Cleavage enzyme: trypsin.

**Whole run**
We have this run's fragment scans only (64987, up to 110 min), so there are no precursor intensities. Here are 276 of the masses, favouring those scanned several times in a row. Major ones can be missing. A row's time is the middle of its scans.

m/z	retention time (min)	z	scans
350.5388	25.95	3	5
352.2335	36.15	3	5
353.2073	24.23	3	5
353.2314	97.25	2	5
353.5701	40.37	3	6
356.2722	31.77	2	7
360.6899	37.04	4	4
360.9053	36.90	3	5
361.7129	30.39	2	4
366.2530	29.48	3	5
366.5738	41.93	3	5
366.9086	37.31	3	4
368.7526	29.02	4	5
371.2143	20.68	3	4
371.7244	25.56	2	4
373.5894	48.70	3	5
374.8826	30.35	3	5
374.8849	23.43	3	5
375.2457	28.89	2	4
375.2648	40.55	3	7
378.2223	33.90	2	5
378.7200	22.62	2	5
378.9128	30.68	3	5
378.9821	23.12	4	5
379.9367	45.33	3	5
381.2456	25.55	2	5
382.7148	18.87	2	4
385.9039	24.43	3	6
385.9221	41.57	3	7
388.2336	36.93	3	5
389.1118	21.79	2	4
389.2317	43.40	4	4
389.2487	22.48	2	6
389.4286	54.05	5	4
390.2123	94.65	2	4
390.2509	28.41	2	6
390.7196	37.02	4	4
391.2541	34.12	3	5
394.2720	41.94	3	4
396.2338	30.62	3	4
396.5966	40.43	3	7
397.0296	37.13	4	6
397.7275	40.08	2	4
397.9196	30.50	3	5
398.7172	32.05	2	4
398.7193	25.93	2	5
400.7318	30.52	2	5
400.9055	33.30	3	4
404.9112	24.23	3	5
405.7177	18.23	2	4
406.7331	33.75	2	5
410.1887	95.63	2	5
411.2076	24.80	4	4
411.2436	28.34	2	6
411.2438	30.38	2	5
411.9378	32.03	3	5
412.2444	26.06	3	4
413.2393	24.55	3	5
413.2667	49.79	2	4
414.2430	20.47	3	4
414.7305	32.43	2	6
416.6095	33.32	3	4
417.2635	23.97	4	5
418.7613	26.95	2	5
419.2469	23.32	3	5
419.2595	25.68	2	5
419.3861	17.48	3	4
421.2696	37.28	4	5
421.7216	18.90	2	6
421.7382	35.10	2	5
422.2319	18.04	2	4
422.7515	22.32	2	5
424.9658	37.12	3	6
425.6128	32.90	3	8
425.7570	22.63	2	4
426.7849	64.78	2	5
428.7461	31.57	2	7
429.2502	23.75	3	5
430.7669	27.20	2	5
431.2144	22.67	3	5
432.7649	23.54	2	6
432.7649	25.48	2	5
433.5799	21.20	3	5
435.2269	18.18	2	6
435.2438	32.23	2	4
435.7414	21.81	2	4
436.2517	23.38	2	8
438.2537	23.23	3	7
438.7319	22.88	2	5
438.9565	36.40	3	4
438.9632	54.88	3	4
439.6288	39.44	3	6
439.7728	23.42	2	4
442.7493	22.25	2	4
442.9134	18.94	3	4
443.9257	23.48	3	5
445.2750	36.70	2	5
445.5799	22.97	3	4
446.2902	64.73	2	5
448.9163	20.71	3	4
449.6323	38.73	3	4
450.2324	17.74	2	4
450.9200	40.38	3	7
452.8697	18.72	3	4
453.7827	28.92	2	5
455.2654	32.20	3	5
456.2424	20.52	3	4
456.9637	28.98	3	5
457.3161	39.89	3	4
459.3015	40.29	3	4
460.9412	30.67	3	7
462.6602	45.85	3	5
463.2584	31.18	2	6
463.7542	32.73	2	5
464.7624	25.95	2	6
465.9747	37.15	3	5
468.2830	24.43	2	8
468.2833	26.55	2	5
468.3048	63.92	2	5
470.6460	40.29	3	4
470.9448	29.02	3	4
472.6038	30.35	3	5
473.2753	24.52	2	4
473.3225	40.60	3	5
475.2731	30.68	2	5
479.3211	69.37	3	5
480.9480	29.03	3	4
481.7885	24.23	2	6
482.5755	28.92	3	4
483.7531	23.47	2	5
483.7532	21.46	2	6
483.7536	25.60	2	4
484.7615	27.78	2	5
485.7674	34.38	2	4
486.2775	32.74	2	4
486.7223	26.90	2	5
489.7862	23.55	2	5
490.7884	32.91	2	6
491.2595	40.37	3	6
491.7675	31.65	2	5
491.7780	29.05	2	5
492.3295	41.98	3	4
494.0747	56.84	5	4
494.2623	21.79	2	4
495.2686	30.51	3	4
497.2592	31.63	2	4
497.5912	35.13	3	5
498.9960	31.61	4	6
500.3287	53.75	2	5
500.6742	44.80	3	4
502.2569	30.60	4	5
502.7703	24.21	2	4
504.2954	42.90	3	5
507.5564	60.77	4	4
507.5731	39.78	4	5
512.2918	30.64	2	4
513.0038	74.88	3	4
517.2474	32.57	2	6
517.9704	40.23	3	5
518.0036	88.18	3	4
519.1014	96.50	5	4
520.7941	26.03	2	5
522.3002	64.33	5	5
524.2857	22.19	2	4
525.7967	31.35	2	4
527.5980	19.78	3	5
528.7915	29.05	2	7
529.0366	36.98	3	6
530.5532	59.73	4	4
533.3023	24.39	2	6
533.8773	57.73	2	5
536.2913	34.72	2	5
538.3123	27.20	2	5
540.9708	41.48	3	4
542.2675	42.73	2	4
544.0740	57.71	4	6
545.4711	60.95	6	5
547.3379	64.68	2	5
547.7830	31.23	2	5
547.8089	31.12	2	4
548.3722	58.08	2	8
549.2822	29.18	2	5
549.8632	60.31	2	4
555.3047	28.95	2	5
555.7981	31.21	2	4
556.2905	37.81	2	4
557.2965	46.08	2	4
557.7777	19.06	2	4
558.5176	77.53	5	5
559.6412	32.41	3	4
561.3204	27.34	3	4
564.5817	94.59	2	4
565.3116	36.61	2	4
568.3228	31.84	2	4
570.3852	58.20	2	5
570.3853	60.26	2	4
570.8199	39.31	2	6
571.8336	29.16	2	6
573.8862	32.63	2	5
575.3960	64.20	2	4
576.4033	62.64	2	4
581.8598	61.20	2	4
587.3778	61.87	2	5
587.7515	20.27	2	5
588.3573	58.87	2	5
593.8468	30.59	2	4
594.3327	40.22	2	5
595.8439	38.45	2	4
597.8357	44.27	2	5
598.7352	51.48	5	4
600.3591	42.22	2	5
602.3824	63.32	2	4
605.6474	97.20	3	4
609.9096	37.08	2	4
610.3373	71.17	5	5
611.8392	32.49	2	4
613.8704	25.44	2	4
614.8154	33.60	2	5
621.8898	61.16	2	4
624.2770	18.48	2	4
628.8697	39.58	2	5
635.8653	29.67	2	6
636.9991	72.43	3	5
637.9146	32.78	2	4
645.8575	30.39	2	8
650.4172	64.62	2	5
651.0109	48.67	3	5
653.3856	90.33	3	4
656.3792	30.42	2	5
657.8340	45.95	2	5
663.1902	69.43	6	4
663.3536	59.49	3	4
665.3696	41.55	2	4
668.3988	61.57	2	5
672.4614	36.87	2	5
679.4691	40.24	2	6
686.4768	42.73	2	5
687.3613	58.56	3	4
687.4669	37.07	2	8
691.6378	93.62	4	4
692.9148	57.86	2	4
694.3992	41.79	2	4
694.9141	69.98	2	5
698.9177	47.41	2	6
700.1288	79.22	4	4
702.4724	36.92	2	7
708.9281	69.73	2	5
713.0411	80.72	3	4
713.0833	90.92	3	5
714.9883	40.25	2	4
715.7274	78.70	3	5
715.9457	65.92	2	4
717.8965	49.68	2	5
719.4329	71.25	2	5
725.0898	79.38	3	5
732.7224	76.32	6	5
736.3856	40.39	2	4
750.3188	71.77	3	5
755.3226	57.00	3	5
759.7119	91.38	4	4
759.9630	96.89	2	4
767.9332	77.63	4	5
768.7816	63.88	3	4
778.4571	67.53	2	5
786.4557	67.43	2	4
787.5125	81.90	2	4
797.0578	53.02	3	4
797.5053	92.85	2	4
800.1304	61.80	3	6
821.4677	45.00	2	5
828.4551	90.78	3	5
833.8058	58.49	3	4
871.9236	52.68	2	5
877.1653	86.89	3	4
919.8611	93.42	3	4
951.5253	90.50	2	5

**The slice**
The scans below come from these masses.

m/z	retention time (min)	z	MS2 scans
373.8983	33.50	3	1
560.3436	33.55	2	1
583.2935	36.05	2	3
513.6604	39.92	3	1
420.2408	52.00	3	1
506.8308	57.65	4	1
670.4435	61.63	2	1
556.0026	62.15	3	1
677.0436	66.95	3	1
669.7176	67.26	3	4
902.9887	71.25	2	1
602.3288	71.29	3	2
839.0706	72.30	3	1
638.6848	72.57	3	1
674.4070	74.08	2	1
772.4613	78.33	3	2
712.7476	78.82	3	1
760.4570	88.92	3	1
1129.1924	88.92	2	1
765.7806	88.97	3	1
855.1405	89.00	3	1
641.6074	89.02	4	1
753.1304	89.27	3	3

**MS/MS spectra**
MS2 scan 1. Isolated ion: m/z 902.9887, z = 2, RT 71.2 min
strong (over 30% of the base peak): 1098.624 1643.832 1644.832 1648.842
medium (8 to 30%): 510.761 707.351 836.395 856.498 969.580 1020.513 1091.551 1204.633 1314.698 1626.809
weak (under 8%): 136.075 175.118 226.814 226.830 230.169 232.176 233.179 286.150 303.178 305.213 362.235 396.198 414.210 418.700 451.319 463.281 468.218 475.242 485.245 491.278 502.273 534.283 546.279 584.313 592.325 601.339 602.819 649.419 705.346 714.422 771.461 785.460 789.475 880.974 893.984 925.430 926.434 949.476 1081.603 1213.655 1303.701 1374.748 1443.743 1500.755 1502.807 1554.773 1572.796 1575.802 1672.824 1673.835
ID: (tmtpro)-GETDELAALVAQQR
How sure: 99%
Peak annotations: 175.118 y1, 286.150 y2-NH3, 303.178 y2, 305.213 cleaved tag, 362.235 b1, 414.210 y3-NH3, 463.281 a2, 485.245 y4-NH3, 491.278 b2, 502.273 y4, 584.313 y5-NH3, 592.325 b3, 601.339 y5, 707.351 b4, 714.422 y6, 785.460 y7, 836.395 b5, 856.498 y8, 893.984 precursor-H2O++, 949.476 b6, 969.580 y9, 1020.513 b7, 1081.603 y10-NH3, 1091.551 b8, 1098.624 y10, 1204.633 b9, 1213.655 y11, 1303.701 b10, 1314.698 y12, 1374.748 b11, 1443.743 y13, 1502.807 b12

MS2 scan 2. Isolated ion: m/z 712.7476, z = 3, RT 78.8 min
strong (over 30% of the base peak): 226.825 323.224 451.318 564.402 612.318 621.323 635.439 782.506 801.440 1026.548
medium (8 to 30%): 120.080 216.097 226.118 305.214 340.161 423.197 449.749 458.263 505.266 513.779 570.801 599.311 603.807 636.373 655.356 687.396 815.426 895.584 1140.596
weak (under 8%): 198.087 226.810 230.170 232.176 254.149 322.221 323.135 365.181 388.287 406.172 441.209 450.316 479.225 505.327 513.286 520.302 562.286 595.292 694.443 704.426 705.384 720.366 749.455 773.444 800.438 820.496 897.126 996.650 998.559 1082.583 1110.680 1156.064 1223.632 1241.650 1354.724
ID: (tmtpro)-QAVTN(-nh3)PQNTLFAIK(tmtpro)
How sure: 50%
Alternatives: (tmtpro)-Q(-nh3)AVTNPQNTLFAIK(tmtpro) (20%)
Localization is not certain.
Peak annotations (best match): 120.080 F immonium, 198.087 internal-NT-H2O, 216.097 internal-NT, 226.118 internal-PQ, 305.214 cleaved tag, 323.135 internal-N(-nh3)PQ, 340.161 internal-PQN, 441.209 internal-PQNT, 451.318 y1, 564.402 y2, 635.439 y3, 687.396 b4-NH3, 704.426 b4, 773.444 a5, 782.506 y4, 801.440 b5, 895.584 y5, 998.559 a7, 1026.548 b7, 1110.680 y7, 1140.596 b8, 1223.632 b9-H2O, 1241.650 b9, 1354.724 b10

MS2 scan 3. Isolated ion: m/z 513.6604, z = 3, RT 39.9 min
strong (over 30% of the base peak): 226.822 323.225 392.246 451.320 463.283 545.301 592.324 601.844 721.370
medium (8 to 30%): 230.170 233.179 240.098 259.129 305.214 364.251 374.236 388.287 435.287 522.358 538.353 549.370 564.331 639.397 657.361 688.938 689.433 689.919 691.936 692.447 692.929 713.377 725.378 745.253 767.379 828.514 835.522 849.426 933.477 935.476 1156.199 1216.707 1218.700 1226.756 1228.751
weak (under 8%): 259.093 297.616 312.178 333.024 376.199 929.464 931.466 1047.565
ID: unknown

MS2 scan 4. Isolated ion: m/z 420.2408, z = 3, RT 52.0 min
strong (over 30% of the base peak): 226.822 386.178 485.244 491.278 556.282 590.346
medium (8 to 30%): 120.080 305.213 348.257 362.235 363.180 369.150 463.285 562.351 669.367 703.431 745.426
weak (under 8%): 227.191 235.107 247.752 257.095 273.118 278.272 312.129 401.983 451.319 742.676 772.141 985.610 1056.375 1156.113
ID: (tmtpro)-GEVLAVGN(-nh3)GR
How sure: 70%
Peak annotations: 305.213 cleaved tag, 312.129 y3-NH3, 362.235 b1, 369.150 y4-NH3, 386.178 y4, 463.285 a2, 485.244 y5, 491.278 b2, 556.282 y6, 562.351 a3, 590.346 b3, 669.367 y7, 703.431 b4

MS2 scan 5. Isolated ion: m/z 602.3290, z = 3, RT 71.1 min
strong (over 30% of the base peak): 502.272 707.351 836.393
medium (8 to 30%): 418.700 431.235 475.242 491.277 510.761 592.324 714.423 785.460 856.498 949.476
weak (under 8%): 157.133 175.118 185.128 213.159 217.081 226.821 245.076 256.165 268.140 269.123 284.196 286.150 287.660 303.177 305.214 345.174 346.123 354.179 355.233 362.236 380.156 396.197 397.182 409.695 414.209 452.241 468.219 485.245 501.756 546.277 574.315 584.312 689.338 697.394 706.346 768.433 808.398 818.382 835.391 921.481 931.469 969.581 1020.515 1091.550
The same neutral mass as scan 1, in a different charge state and at about the same time. Recurring here: scan 1's b8, y1, y2, y4, y6, y7, y8 and y9.
ID: (tmtpro)-GETDELAALVAQQR
How sure: 99%
Peak annotations: 157.133 internal-LA-CO, 175.118 y1, 185.128 internal-LA, 213.159 internal-LV, 217.081 internal-TD, 245.076 internal-DE, 256.165 internal-LAA, 284.196 internal-ALV, 286.150 y2-NH3, 303.177 y2, 305.214 cleaved tag, 346.123 internal-ETD, 355.233 internal-AALV, 362.236 b1, 414.209 y3-NH3, 431.235 y3, 485.245 y4-NH3, 491.277 b2, 502.272 y4, 574.315 b3-H2O, 584.312 y5-NH3, 592.324 b3, 689.338 b4-H2O, 697.394 y6-NH3, 707.351 b4, 714.423 y6, 768.433 y7-NH3, 785.460 y7, 808.398 a5, 818.382 b5-H2O, 836.393 b5, 856.498 y8, 921.481 a6, 931.469 b6-H2O, 949.476 b6, 969.581 y9, 1020.515 b7, 1091.550 b8

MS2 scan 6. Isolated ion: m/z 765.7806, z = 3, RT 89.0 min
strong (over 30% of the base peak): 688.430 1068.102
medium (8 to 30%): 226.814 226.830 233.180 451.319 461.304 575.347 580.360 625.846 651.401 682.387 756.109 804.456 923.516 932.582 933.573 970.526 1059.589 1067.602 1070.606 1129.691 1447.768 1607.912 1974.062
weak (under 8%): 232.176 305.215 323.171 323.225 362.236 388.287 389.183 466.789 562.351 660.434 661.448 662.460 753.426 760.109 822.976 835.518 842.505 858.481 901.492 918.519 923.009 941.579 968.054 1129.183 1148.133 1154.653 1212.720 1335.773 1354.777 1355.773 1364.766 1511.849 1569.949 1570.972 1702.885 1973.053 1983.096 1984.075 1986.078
ID: unidentified

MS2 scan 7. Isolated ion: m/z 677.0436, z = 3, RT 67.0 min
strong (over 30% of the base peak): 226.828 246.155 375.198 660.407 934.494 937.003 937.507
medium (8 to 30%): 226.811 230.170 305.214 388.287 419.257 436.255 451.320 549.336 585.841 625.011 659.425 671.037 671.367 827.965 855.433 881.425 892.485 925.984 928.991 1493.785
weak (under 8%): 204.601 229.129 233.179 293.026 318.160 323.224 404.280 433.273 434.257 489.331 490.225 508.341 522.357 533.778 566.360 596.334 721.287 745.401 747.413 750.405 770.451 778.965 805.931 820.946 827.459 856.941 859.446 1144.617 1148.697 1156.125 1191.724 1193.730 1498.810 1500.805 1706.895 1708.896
ID: (tmtpro)-NPEVDK(tmtpro)LIDEAR, carrying a sodium ion in place of a proton (+21.982 Da) at an undetermined site
How sure: 40%
Peak annotations: 229.129 y2-NH3, 246.155 y2, 305.214 cleaved tag, 375.198 y3, 419.257 b1, 490.225 y4, 671.037 precursor-H2O+++, 671.367 precursor-NH3+++, 770.451 b8++, 805.931 y11++, 827.965 b9++, 881.425 b5, 892.485 b10++, 1148.697 y7

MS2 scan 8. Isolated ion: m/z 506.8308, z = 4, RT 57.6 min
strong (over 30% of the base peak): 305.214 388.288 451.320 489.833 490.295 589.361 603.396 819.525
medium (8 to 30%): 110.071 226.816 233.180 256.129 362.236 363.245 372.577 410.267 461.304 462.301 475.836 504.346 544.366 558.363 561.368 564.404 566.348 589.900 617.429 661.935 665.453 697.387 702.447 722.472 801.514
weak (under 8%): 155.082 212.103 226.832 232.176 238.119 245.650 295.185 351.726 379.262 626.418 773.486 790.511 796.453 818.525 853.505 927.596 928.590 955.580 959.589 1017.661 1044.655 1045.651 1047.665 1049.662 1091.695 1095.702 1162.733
ID: (tmtpro)-GQVLAK(tmtpro)PGTIK(tmtpro)
How sure: 99%
Peak annotations: 155.082 internal-PG, 238.119 internal-PGT-H2O, 256.129 internal-PGT, 305.214 cleaved tag, 362.236 b1, 410.267 y5++, 451.320 y1, 462.301 a2, 490.295 b2, 504.346 internal-AK(tmtpro), 561.368 a3, 564.404 y2, 589.361 b3, 603.396 b6++, 617.429 internal-LAK(tmtpro), 626.418 y6++, 661.935 y7++, 665.453 y3, 702.447 b4, 722.472 y4, 773.486 b5, 801.514 y5-H2O, 819.525 y5

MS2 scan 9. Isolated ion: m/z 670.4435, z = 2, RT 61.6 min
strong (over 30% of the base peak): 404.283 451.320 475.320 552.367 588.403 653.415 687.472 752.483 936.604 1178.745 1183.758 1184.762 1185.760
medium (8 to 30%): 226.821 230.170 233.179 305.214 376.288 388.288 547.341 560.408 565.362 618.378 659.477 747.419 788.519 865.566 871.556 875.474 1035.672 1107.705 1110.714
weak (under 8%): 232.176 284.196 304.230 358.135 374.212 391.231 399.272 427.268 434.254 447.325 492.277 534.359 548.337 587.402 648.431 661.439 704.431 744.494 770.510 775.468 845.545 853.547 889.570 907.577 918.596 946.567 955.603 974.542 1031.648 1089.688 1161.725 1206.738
ID: (tmtpro)-VALVTTK(tmtpro)
How sure: 99%
Peak annotations: 284.196 internal-ALV, 305.214 cleaved tag, 376.288 a1, 404.283 b1, 447.325 a2, 451.320 y1, 475.320 b2, 534.359 y2-H2O, 552.367 y2, 560.408 a3, 588.403 b3, 653.415 y3, 659.477 a4, 661.439 precursor-H2O++, 687.472 b4, 752.483 y4, 770.510 b5-H2O, 788.519 b5, 865.566 y5, 871.556 b6-H2O, 889.570 b6, 918.596 y6-H2O, 936.604 y6
Another precursor seems to contribute: (tmtpro)-ELAEQVQDNINK(tmtpro) [z=3] - 547.341 b2, 565.362 y2, 618.378 b3, 747.419 b4, 875.474 b5, 974.542 b6

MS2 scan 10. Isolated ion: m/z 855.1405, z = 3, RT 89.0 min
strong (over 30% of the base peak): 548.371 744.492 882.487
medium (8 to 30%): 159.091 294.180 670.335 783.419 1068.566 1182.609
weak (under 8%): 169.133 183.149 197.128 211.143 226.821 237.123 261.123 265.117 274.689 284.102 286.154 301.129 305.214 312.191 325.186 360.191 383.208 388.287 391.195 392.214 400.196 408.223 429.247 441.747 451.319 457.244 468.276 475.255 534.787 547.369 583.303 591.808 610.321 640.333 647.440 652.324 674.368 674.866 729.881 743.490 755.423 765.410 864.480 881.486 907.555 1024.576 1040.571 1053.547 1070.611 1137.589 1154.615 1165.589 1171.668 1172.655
ID: (tmtpro)-YDSIVWNPITYYPVPK(tmtpro)
How sure: 99%
Peak annotations: 159.091 W immonium, 169.133 internal-PV-CO, 183.149 internal-PI-CO, 197.128 internal-PV, 211.143 internal-PI, 237.123 internal-TY-CO, 261.123 internal-YP, 265.117 internal-TY, 274.689 y2++, 286.154 internal-VW, 294.180 internal-PVP, 301.129 internal-WN, 305.214 cleaved tag, 312.191 internal-PIT, 325.186 internal-NPI, 360.191 internal-YPV, 400.196 internal-VWN, 451.319 y1, 457.244 internal-YPVP, 468.276 b1, 475.255 internal-PITY, 548.371 y2, 583.303 b2, 647.440 y3, 652.324 b3-H2O, 670.335 b3, 744.492 y4, 755.423 a4, 765.410 b4-H2O, 783.419 b4, 864.480 b5-H2O, 882.487 b5, 907.555 y5, 1040.571 a6, 1068.566 b6, 1070.611 y6, 1154.615 a7, 1165.589 b7-NH3, 1171.668 y7, 1182.609 b7

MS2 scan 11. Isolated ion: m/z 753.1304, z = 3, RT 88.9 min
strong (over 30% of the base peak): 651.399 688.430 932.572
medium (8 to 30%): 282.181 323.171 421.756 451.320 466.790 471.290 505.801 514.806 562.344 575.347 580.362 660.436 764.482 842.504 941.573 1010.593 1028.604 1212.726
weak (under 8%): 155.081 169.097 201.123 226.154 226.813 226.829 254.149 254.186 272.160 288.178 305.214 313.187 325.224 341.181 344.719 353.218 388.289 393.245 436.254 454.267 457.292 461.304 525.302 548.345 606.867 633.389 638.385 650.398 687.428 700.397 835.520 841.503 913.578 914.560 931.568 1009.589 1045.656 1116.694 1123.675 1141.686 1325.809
ID: (tmtpro)-GVNLPGVSIALPALAEK(tmtpro)
How sure: 99%
Peak annotations: 155.081 internal-PG, 169.097 internal-PA, 201.123 internal-SI, 254.149 internal-PGV, 272.160 internal-SIA, 282.181 internal-ALP, 305.214 cleaved tag, 341.181 internal-PGVS, 353.218 internal-ALPA, 451.320 y1, 454.267 internal-PGVSI, 461.304 b2, 466.790 y6++, 525.302 internal-PGVSIA, 575.347 b3, 580.362 y2, 633.389 y3-H2O, 650.398 y10-NH3++, 651.399 y3, 660.436 a4, 688.430 b4, 764.482 y4, 835.520 y5, 842.504 b6, 913.578 a7, 914.560 y6-H2O, 932.572 y6, 941.573 b7, 1010.593 b8-H2O, 1028.604 b8, 1045.656 y7, 1116.694 y8, 1123.675 b9-H2O, 1141.686 b9, 1212.726 b10, 1325.809 b11

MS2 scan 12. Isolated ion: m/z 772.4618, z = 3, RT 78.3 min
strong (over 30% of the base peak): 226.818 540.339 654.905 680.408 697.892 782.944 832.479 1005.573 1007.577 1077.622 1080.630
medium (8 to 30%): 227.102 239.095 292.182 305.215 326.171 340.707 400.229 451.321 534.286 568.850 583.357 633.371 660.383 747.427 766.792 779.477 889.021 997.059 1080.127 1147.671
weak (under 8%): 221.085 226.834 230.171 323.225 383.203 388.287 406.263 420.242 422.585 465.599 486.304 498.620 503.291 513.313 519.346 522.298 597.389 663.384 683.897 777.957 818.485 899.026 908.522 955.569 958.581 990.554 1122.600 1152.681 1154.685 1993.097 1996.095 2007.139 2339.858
ID: (tmtpro)-TILEK(tmtpro)DPLHFLPQR
How sure: 99%
Peak annotations: 305.215 cleaved tag, 326.171 internal-DPL, 383.203 y3-NH3, 400.229 y3, 406.263 b1, 513.313 y4, 519.346 b2, 597.389 b5++, 654.905 b6++, 660.383 y5, 766.792 precursor-NH3+++, 777.957 y10++, 899.026 y12++, 955.569 y13++, 958.581 b11++, 990.554 y8-NH3, 1007.577 y8, 1122.600 y9

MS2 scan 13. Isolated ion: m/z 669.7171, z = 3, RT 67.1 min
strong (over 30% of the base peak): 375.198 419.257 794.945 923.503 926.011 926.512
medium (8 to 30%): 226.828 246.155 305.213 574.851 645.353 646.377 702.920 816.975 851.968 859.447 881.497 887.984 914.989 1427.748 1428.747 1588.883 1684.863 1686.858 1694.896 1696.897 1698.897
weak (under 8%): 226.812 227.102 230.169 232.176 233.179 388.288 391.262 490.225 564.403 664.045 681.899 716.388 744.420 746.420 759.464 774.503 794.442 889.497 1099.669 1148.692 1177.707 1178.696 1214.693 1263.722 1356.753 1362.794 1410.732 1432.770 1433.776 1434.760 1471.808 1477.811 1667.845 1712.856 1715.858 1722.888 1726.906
ID: (tmtpro)-NPEVDK(tmtpro)LIDEAR
How sure: 99%
Peak annotations: 227.102 internal-PE, 246.155 y2, 305.213 cleaved tag, 375.198 y3, 391.262 a1, 419.257 b1, 490.225 y4, 574.851 y7++, 645.353 b3, 646.377 b6++, 664.045 precursor-NH3+++, 681.899 y9++, 702.920 b7++, 716.388 y6, 744.420 b4, 746.420 y10++, 759.464 b8++, 774.503 internal-DK(tmtpro)LI, 794.945 y11++, 816.975 b9++, 859.447 b5, 881.497 b10++, 1148.692 y7, 1263.722 y8, 1362.794 y9, 1588.883 y11

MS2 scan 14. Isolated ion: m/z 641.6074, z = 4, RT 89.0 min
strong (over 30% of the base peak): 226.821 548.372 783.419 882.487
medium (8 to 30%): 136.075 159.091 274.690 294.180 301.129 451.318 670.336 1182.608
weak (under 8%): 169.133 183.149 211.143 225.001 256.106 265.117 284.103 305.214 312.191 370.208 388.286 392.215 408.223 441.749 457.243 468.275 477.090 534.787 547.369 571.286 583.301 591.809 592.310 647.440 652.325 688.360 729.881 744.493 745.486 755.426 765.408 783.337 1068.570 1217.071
The same neutral mass as scan 10, at another charge and at about the same time. Shared peaks include scan 10's b5, b6, b7, y1, y2, y2++, y3 and y4.
ID: (tmtpro)-YDSIVWNPITYYPVPK(tmtpro)
How sure: 99%
Peak annotations: 136.075 Y immonium, 159.091 W immonium, 183.149 internal-PI-CO, 211.143 internal-PI, 265.117 internal-TY, 274.690 y2++, 294.180 internal-PVP, 301.129 internal-WN, 305.214 cleaved tag, 312.191 internal-PIT, 451.318 y1, 457.243 internal-YPVP, 468.275 b1, 548.372 y2, 583.301 b2, 647.440 y3, 652.325 b3-H2O, 670.336 b3, 744.493 y4, 755.426 a4, 765.408 b4-H2O, 783.419 b4, 882.487 b5, 1068.570 b6, 1182.608 b7

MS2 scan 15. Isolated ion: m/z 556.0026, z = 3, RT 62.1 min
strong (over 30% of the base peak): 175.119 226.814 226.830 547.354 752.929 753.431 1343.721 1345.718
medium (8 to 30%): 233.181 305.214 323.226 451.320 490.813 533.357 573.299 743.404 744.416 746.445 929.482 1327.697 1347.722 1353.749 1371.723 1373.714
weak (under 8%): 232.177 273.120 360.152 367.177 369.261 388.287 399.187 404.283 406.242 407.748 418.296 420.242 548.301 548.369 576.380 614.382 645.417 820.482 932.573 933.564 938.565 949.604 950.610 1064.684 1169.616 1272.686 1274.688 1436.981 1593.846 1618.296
ID: (tmtpro)-K(tmtpro)WGLPVSDR
How sure: 95%
Peak annotations: 175.119 y1, 273.120 y2-NH3, 305.214 cleaved tag, 360.152 y3-NH3, 369.261 b1++, 399.187 internal-PVSD, 490.813 b3++, 547.354 b4++, 573.299 y5, 645.417 b6++, 743.404 y7, 746.445 b8++, 929.482 y8

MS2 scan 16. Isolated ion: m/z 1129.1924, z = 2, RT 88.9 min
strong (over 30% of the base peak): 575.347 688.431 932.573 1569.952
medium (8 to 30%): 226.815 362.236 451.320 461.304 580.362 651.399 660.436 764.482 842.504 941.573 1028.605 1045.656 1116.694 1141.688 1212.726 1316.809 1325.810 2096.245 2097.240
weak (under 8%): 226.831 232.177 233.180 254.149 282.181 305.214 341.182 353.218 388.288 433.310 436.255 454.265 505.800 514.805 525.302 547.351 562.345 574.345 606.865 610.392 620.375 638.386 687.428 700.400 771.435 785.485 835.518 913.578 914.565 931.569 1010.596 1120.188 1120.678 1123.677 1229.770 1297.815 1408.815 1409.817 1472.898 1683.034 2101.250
The same neutral mass as scan 11, at another charge and at about the same time. Shared peaks include scan 11's y1, y2, y3, y4, y5, y6, y7 and y8.
ID: (tmtpro)-GVNLPGVSIALPALAEK(tmtpro)
How sure: 99%
Peak annotations: 254.149 internal-PGV, 282.181 internal-ALP, 305.214 cleaved tag, 341.182 internal-PGVS, 353.218 internal-ALPA, 362.236 b1, 433.310 a2, 451.320 y1, 454.265 internal-PGVSI, 461.304 b2, 525.302 internal-PGVSIA, 547.351 a3, 562.345 y2-H2O, 575.347 b3, 580.362 y2, 651.399 y3, 660.436 a4, 688.431 b4, 764.482 y4, 785.485 b5, 835.518 y5, 842.504 b6, 913.578 a7, 914.565 y6-H2O, 932.573 y6, 941.573 b7, 1010.596 b8-H2O, 1028.605 b8, 1045.656 y7, 1116.694 y8, 1120.188 precursor-H2O++, 1120.678 precursor-NH3++, 1123.677 b9-H2O, 1141.688 b9, 1212.726 b10, 1229.770 y9, 1297.815 a11, 1316.809 y10, 1325.810 b11, 1472.898 y12, 1569.952 y13, 1683.034 y14

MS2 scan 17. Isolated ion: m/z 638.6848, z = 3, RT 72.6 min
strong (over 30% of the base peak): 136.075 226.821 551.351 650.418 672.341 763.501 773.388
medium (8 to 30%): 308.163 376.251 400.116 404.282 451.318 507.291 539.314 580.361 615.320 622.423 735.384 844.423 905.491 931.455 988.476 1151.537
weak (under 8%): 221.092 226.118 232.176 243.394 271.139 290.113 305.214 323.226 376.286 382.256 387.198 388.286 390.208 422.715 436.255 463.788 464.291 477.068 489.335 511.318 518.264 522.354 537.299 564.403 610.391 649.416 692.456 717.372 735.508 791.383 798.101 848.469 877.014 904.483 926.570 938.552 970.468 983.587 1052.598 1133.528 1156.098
ID: (tmtpro)-VFVIYGSATGPQTNR
How sure: 99%
Peak annotations: 136.075 Y immonium, 221.092 internal-YG, 226.118 internal-PQ, 305.214 cleaved tag, 308.163 y5++, 376.286 a1, 387.198 y7++, 390.208 y3, 404.282 b1, 422.715 y8++, 518.264 y4, 551.351 b2, 615.320 y5, 622.423 a3, 650.418 b3, 672.341 y6, 735.508 a4, 763.501 b4, 773.388 y7, 844.423 y8, 926.570 b5, 931.455 y9, 970.468 y10-H2O, 983.587 b6, 988.476 y10, 1052.598 b7-H2O, 1133.528 y11-H2O, 1151.537 y11

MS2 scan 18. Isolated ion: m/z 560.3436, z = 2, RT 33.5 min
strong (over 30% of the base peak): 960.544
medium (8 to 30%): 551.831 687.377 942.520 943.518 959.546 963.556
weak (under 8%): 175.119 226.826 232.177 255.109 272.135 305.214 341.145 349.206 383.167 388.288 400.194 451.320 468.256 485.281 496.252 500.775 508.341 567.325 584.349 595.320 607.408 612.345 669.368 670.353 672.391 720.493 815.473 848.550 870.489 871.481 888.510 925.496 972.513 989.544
ID: RDQLVGK(tmtpro)
How sure: 99%
Peak annotations: 255.109 b2-NH3, 272.135 b2, 305.214 cleaved tag, 383.167 b3-NH3, 400.194 b3, 451.320 y1, 496.252 b4-NH3, 508.341 y2, 551.831 precursor-NH3++, 584.349 a5, 595.320 b5-NH3, 607.408 y3, 612.345 b5, 669.368 b6, 720.493 y4, 848.550 y5

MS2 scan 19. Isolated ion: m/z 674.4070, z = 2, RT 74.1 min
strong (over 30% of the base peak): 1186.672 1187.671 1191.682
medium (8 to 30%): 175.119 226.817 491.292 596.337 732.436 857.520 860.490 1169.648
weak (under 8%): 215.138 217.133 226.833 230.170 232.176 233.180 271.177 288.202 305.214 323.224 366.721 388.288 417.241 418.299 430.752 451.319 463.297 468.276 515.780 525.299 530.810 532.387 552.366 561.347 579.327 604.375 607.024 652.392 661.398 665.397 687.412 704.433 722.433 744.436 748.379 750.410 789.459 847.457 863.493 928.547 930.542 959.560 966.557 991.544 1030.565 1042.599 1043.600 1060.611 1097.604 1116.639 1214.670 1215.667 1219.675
ID: (tmtpro)-WLGAQVTLR
How sure: 99%
Peak annotations: 175.119 y1, 271.177 y2-NH3, 288.202 y2, 305.214 cleaved tag, 463.297 a1, 491.292 b1, 604.375 b2, 661.398 b3, 665.397 precursor-H2O++, 687.412 y6, 732.436 b4, 744.436 y7, 857.520 y8, 860.490 b5, 959.560 b6, 1042.599 b7-H2O, 1060.611 b7

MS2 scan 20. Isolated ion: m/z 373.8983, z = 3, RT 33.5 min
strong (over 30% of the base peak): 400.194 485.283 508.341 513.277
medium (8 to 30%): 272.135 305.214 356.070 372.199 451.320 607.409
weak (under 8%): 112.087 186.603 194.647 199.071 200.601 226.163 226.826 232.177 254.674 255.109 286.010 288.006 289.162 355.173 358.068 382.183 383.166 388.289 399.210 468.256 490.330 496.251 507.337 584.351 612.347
Same neutral mass as scan 18, in a different charge state and at about the same time. Recurring here: that scan's b2, b3, b5, y1, y2 and y3.
ID: RDQLVGK(tmtpro)
How sure: 98%
Peak annotations: 112.087 R-NH3 immonium, 200.601 b3++, 226.163 y1++, 254.674 y2++, 255.109 b2-NH3, 272.135 b2, 305.214 cleaved tag, 372.199 a3, 382.183 b3-H2O, 383.166 b3-NH3, 400.194 b3, 451.320 y1, 485.283 a4, 490.330 y2-H2O, 496.251 b4-NH3, 508.341 y2, 513.277 b4, 584.351 a5, 607.409 y3, 612.347 b5

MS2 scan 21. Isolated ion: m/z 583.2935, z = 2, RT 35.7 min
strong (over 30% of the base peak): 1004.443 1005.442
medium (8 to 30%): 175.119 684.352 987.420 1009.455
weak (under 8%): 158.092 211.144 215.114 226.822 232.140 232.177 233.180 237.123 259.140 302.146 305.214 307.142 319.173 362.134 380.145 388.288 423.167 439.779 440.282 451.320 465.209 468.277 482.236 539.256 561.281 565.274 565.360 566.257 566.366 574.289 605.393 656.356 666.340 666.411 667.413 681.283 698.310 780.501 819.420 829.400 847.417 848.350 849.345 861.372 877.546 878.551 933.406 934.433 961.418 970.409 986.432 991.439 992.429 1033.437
ID: (tmtpro)-YDTYSGR
How sure: 99%
Peak annotations: 158.092 y1-NH3, 175.119 y1, 215.114 y2-NH3, 232.140 y2, 302.146 y3-NH3, 305.214 cleaved tag, 319.173 y3, 362.134 internal-DTY-H2O, 380.145 internal-DTY, 440.282 a1, 465.209 y4-NH3, 468.277 b1, 482.236 y4, 565.274 y5-H2O, 566.257 y5-NH3, 574.289 precursor-H2O++, 656.356 a3, 666.340 b3-H2O, 681.283 y6-NH3, 684.352 b3, 698.310 y6, 819.420 a4, 829.400 b4-H2O, 847.417 b4

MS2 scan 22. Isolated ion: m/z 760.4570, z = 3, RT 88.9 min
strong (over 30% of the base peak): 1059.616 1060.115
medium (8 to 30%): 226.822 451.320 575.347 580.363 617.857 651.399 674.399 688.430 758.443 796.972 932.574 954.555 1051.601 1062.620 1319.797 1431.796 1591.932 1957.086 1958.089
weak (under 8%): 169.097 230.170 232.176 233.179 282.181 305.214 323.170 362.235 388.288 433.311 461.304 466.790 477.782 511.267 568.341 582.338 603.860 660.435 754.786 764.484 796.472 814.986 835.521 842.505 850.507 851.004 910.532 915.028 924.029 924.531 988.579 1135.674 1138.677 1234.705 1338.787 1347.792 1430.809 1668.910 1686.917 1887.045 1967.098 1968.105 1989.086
ID: unassigned

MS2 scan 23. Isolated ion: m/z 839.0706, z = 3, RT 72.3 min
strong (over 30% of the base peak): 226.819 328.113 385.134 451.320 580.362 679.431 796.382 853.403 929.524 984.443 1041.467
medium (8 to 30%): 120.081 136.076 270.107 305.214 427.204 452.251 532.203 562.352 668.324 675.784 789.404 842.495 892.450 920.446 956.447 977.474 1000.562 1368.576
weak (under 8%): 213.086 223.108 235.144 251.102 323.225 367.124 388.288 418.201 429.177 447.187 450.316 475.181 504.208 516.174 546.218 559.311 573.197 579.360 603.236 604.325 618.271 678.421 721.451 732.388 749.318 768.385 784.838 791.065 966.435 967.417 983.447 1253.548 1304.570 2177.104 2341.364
ID: (tmtpro)-M(ox)SEQGMGPDDFASYVEK(tmtpro)
How sure: 99%
Peak annotations: 120.081 F immonium, 136.076 Y immonium, 213.086 internal-PD, 223.108 internal-SY-CO, 251.102 internal-SY, 270.107 internal-GPD, 305.214 cleaved tag, 328.113 internal-PDD, 385.134 internal-GPDD, 451.320 y1, 452.251 b1, 475.181 internal-PDDF, 546.218 internal-PDDFA, 562.352 y2-H2O, 580.362 y2, 604.325 b3-CH4SO, 668.324 b3, 679.431 y3, 732.388 b4-CH4SO, 768.385 a4, 789.404 b5-CH4SO, 796.382 b4, 842.495 y4, 853.403 b5, 920.446 b6-CH4SO, 929.524 y5, 956.447 a6, 966.435 b6-H2O, 967.417 b6-NH3, 977.474 b7-CH4SO, 984.443 b6, 1000.562 y6, 1041.467 b7, 1253.548 b9, 1304.570 b10-CH4SO, 1368.576 b10

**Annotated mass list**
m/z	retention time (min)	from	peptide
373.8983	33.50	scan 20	RDQLVGK(tmtpro)
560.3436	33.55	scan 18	RDQLVGK(tmtpro)
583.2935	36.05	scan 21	(tmtpro)-YDTYSGR
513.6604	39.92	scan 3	unknown
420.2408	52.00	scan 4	(tmtpro)-GEVLAVGN(-nh3)GR (uncertain)
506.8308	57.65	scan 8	(tmtpro)-GQVLAK(tmtpro)PGTIK(tmtpro)
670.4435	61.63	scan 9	(tmtpro)-VALVTTK(tmtpro)
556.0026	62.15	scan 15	(tmtpro)-K(tmtpro)WGLPVSDR
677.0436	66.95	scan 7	(tmtpro)-NPEVDK(tmtpro)LIDEAR with a sodium ion in place of a proton (+21.982 Da) (unlocalised) (only a guess)
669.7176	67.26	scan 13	(tmtpro)-NPEVDK(tmtpro)LIDEAR
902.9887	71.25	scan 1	(tmtpro)-GETDELAALVAQQR
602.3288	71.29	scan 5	(tmtpro)-GETDELAALVAQQR
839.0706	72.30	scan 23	(tmtpro)-M(ox)SEQGMGPDDFASYVEK(tmtpro)
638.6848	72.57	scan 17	(tmtpro)-VFVIYGSATGPQTNR
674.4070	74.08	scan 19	(tmtpro)-WLGAQVTLR
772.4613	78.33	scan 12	(tmtpro)-TILEK(tmtpro)DPLHFLPQR
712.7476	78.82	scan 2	(tmtpro)-QAVTN(-nh3)PQNTLFAIK(tmtpro) (uncertain)
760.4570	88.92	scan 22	unknown
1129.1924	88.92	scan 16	(tmtpro)-GVNLPGVSIALPALAEK(tmtpro)
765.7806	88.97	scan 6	unknown
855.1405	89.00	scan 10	(tmtpro)-YDSIVWNPITYYPVPK(tmtpro)
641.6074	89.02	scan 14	(tmtpro)-YDSIVWNPITYYPVPK(tmtpro)
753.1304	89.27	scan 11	(tmtpro)-GVNLPGVSIALPALAEK(tmtpro)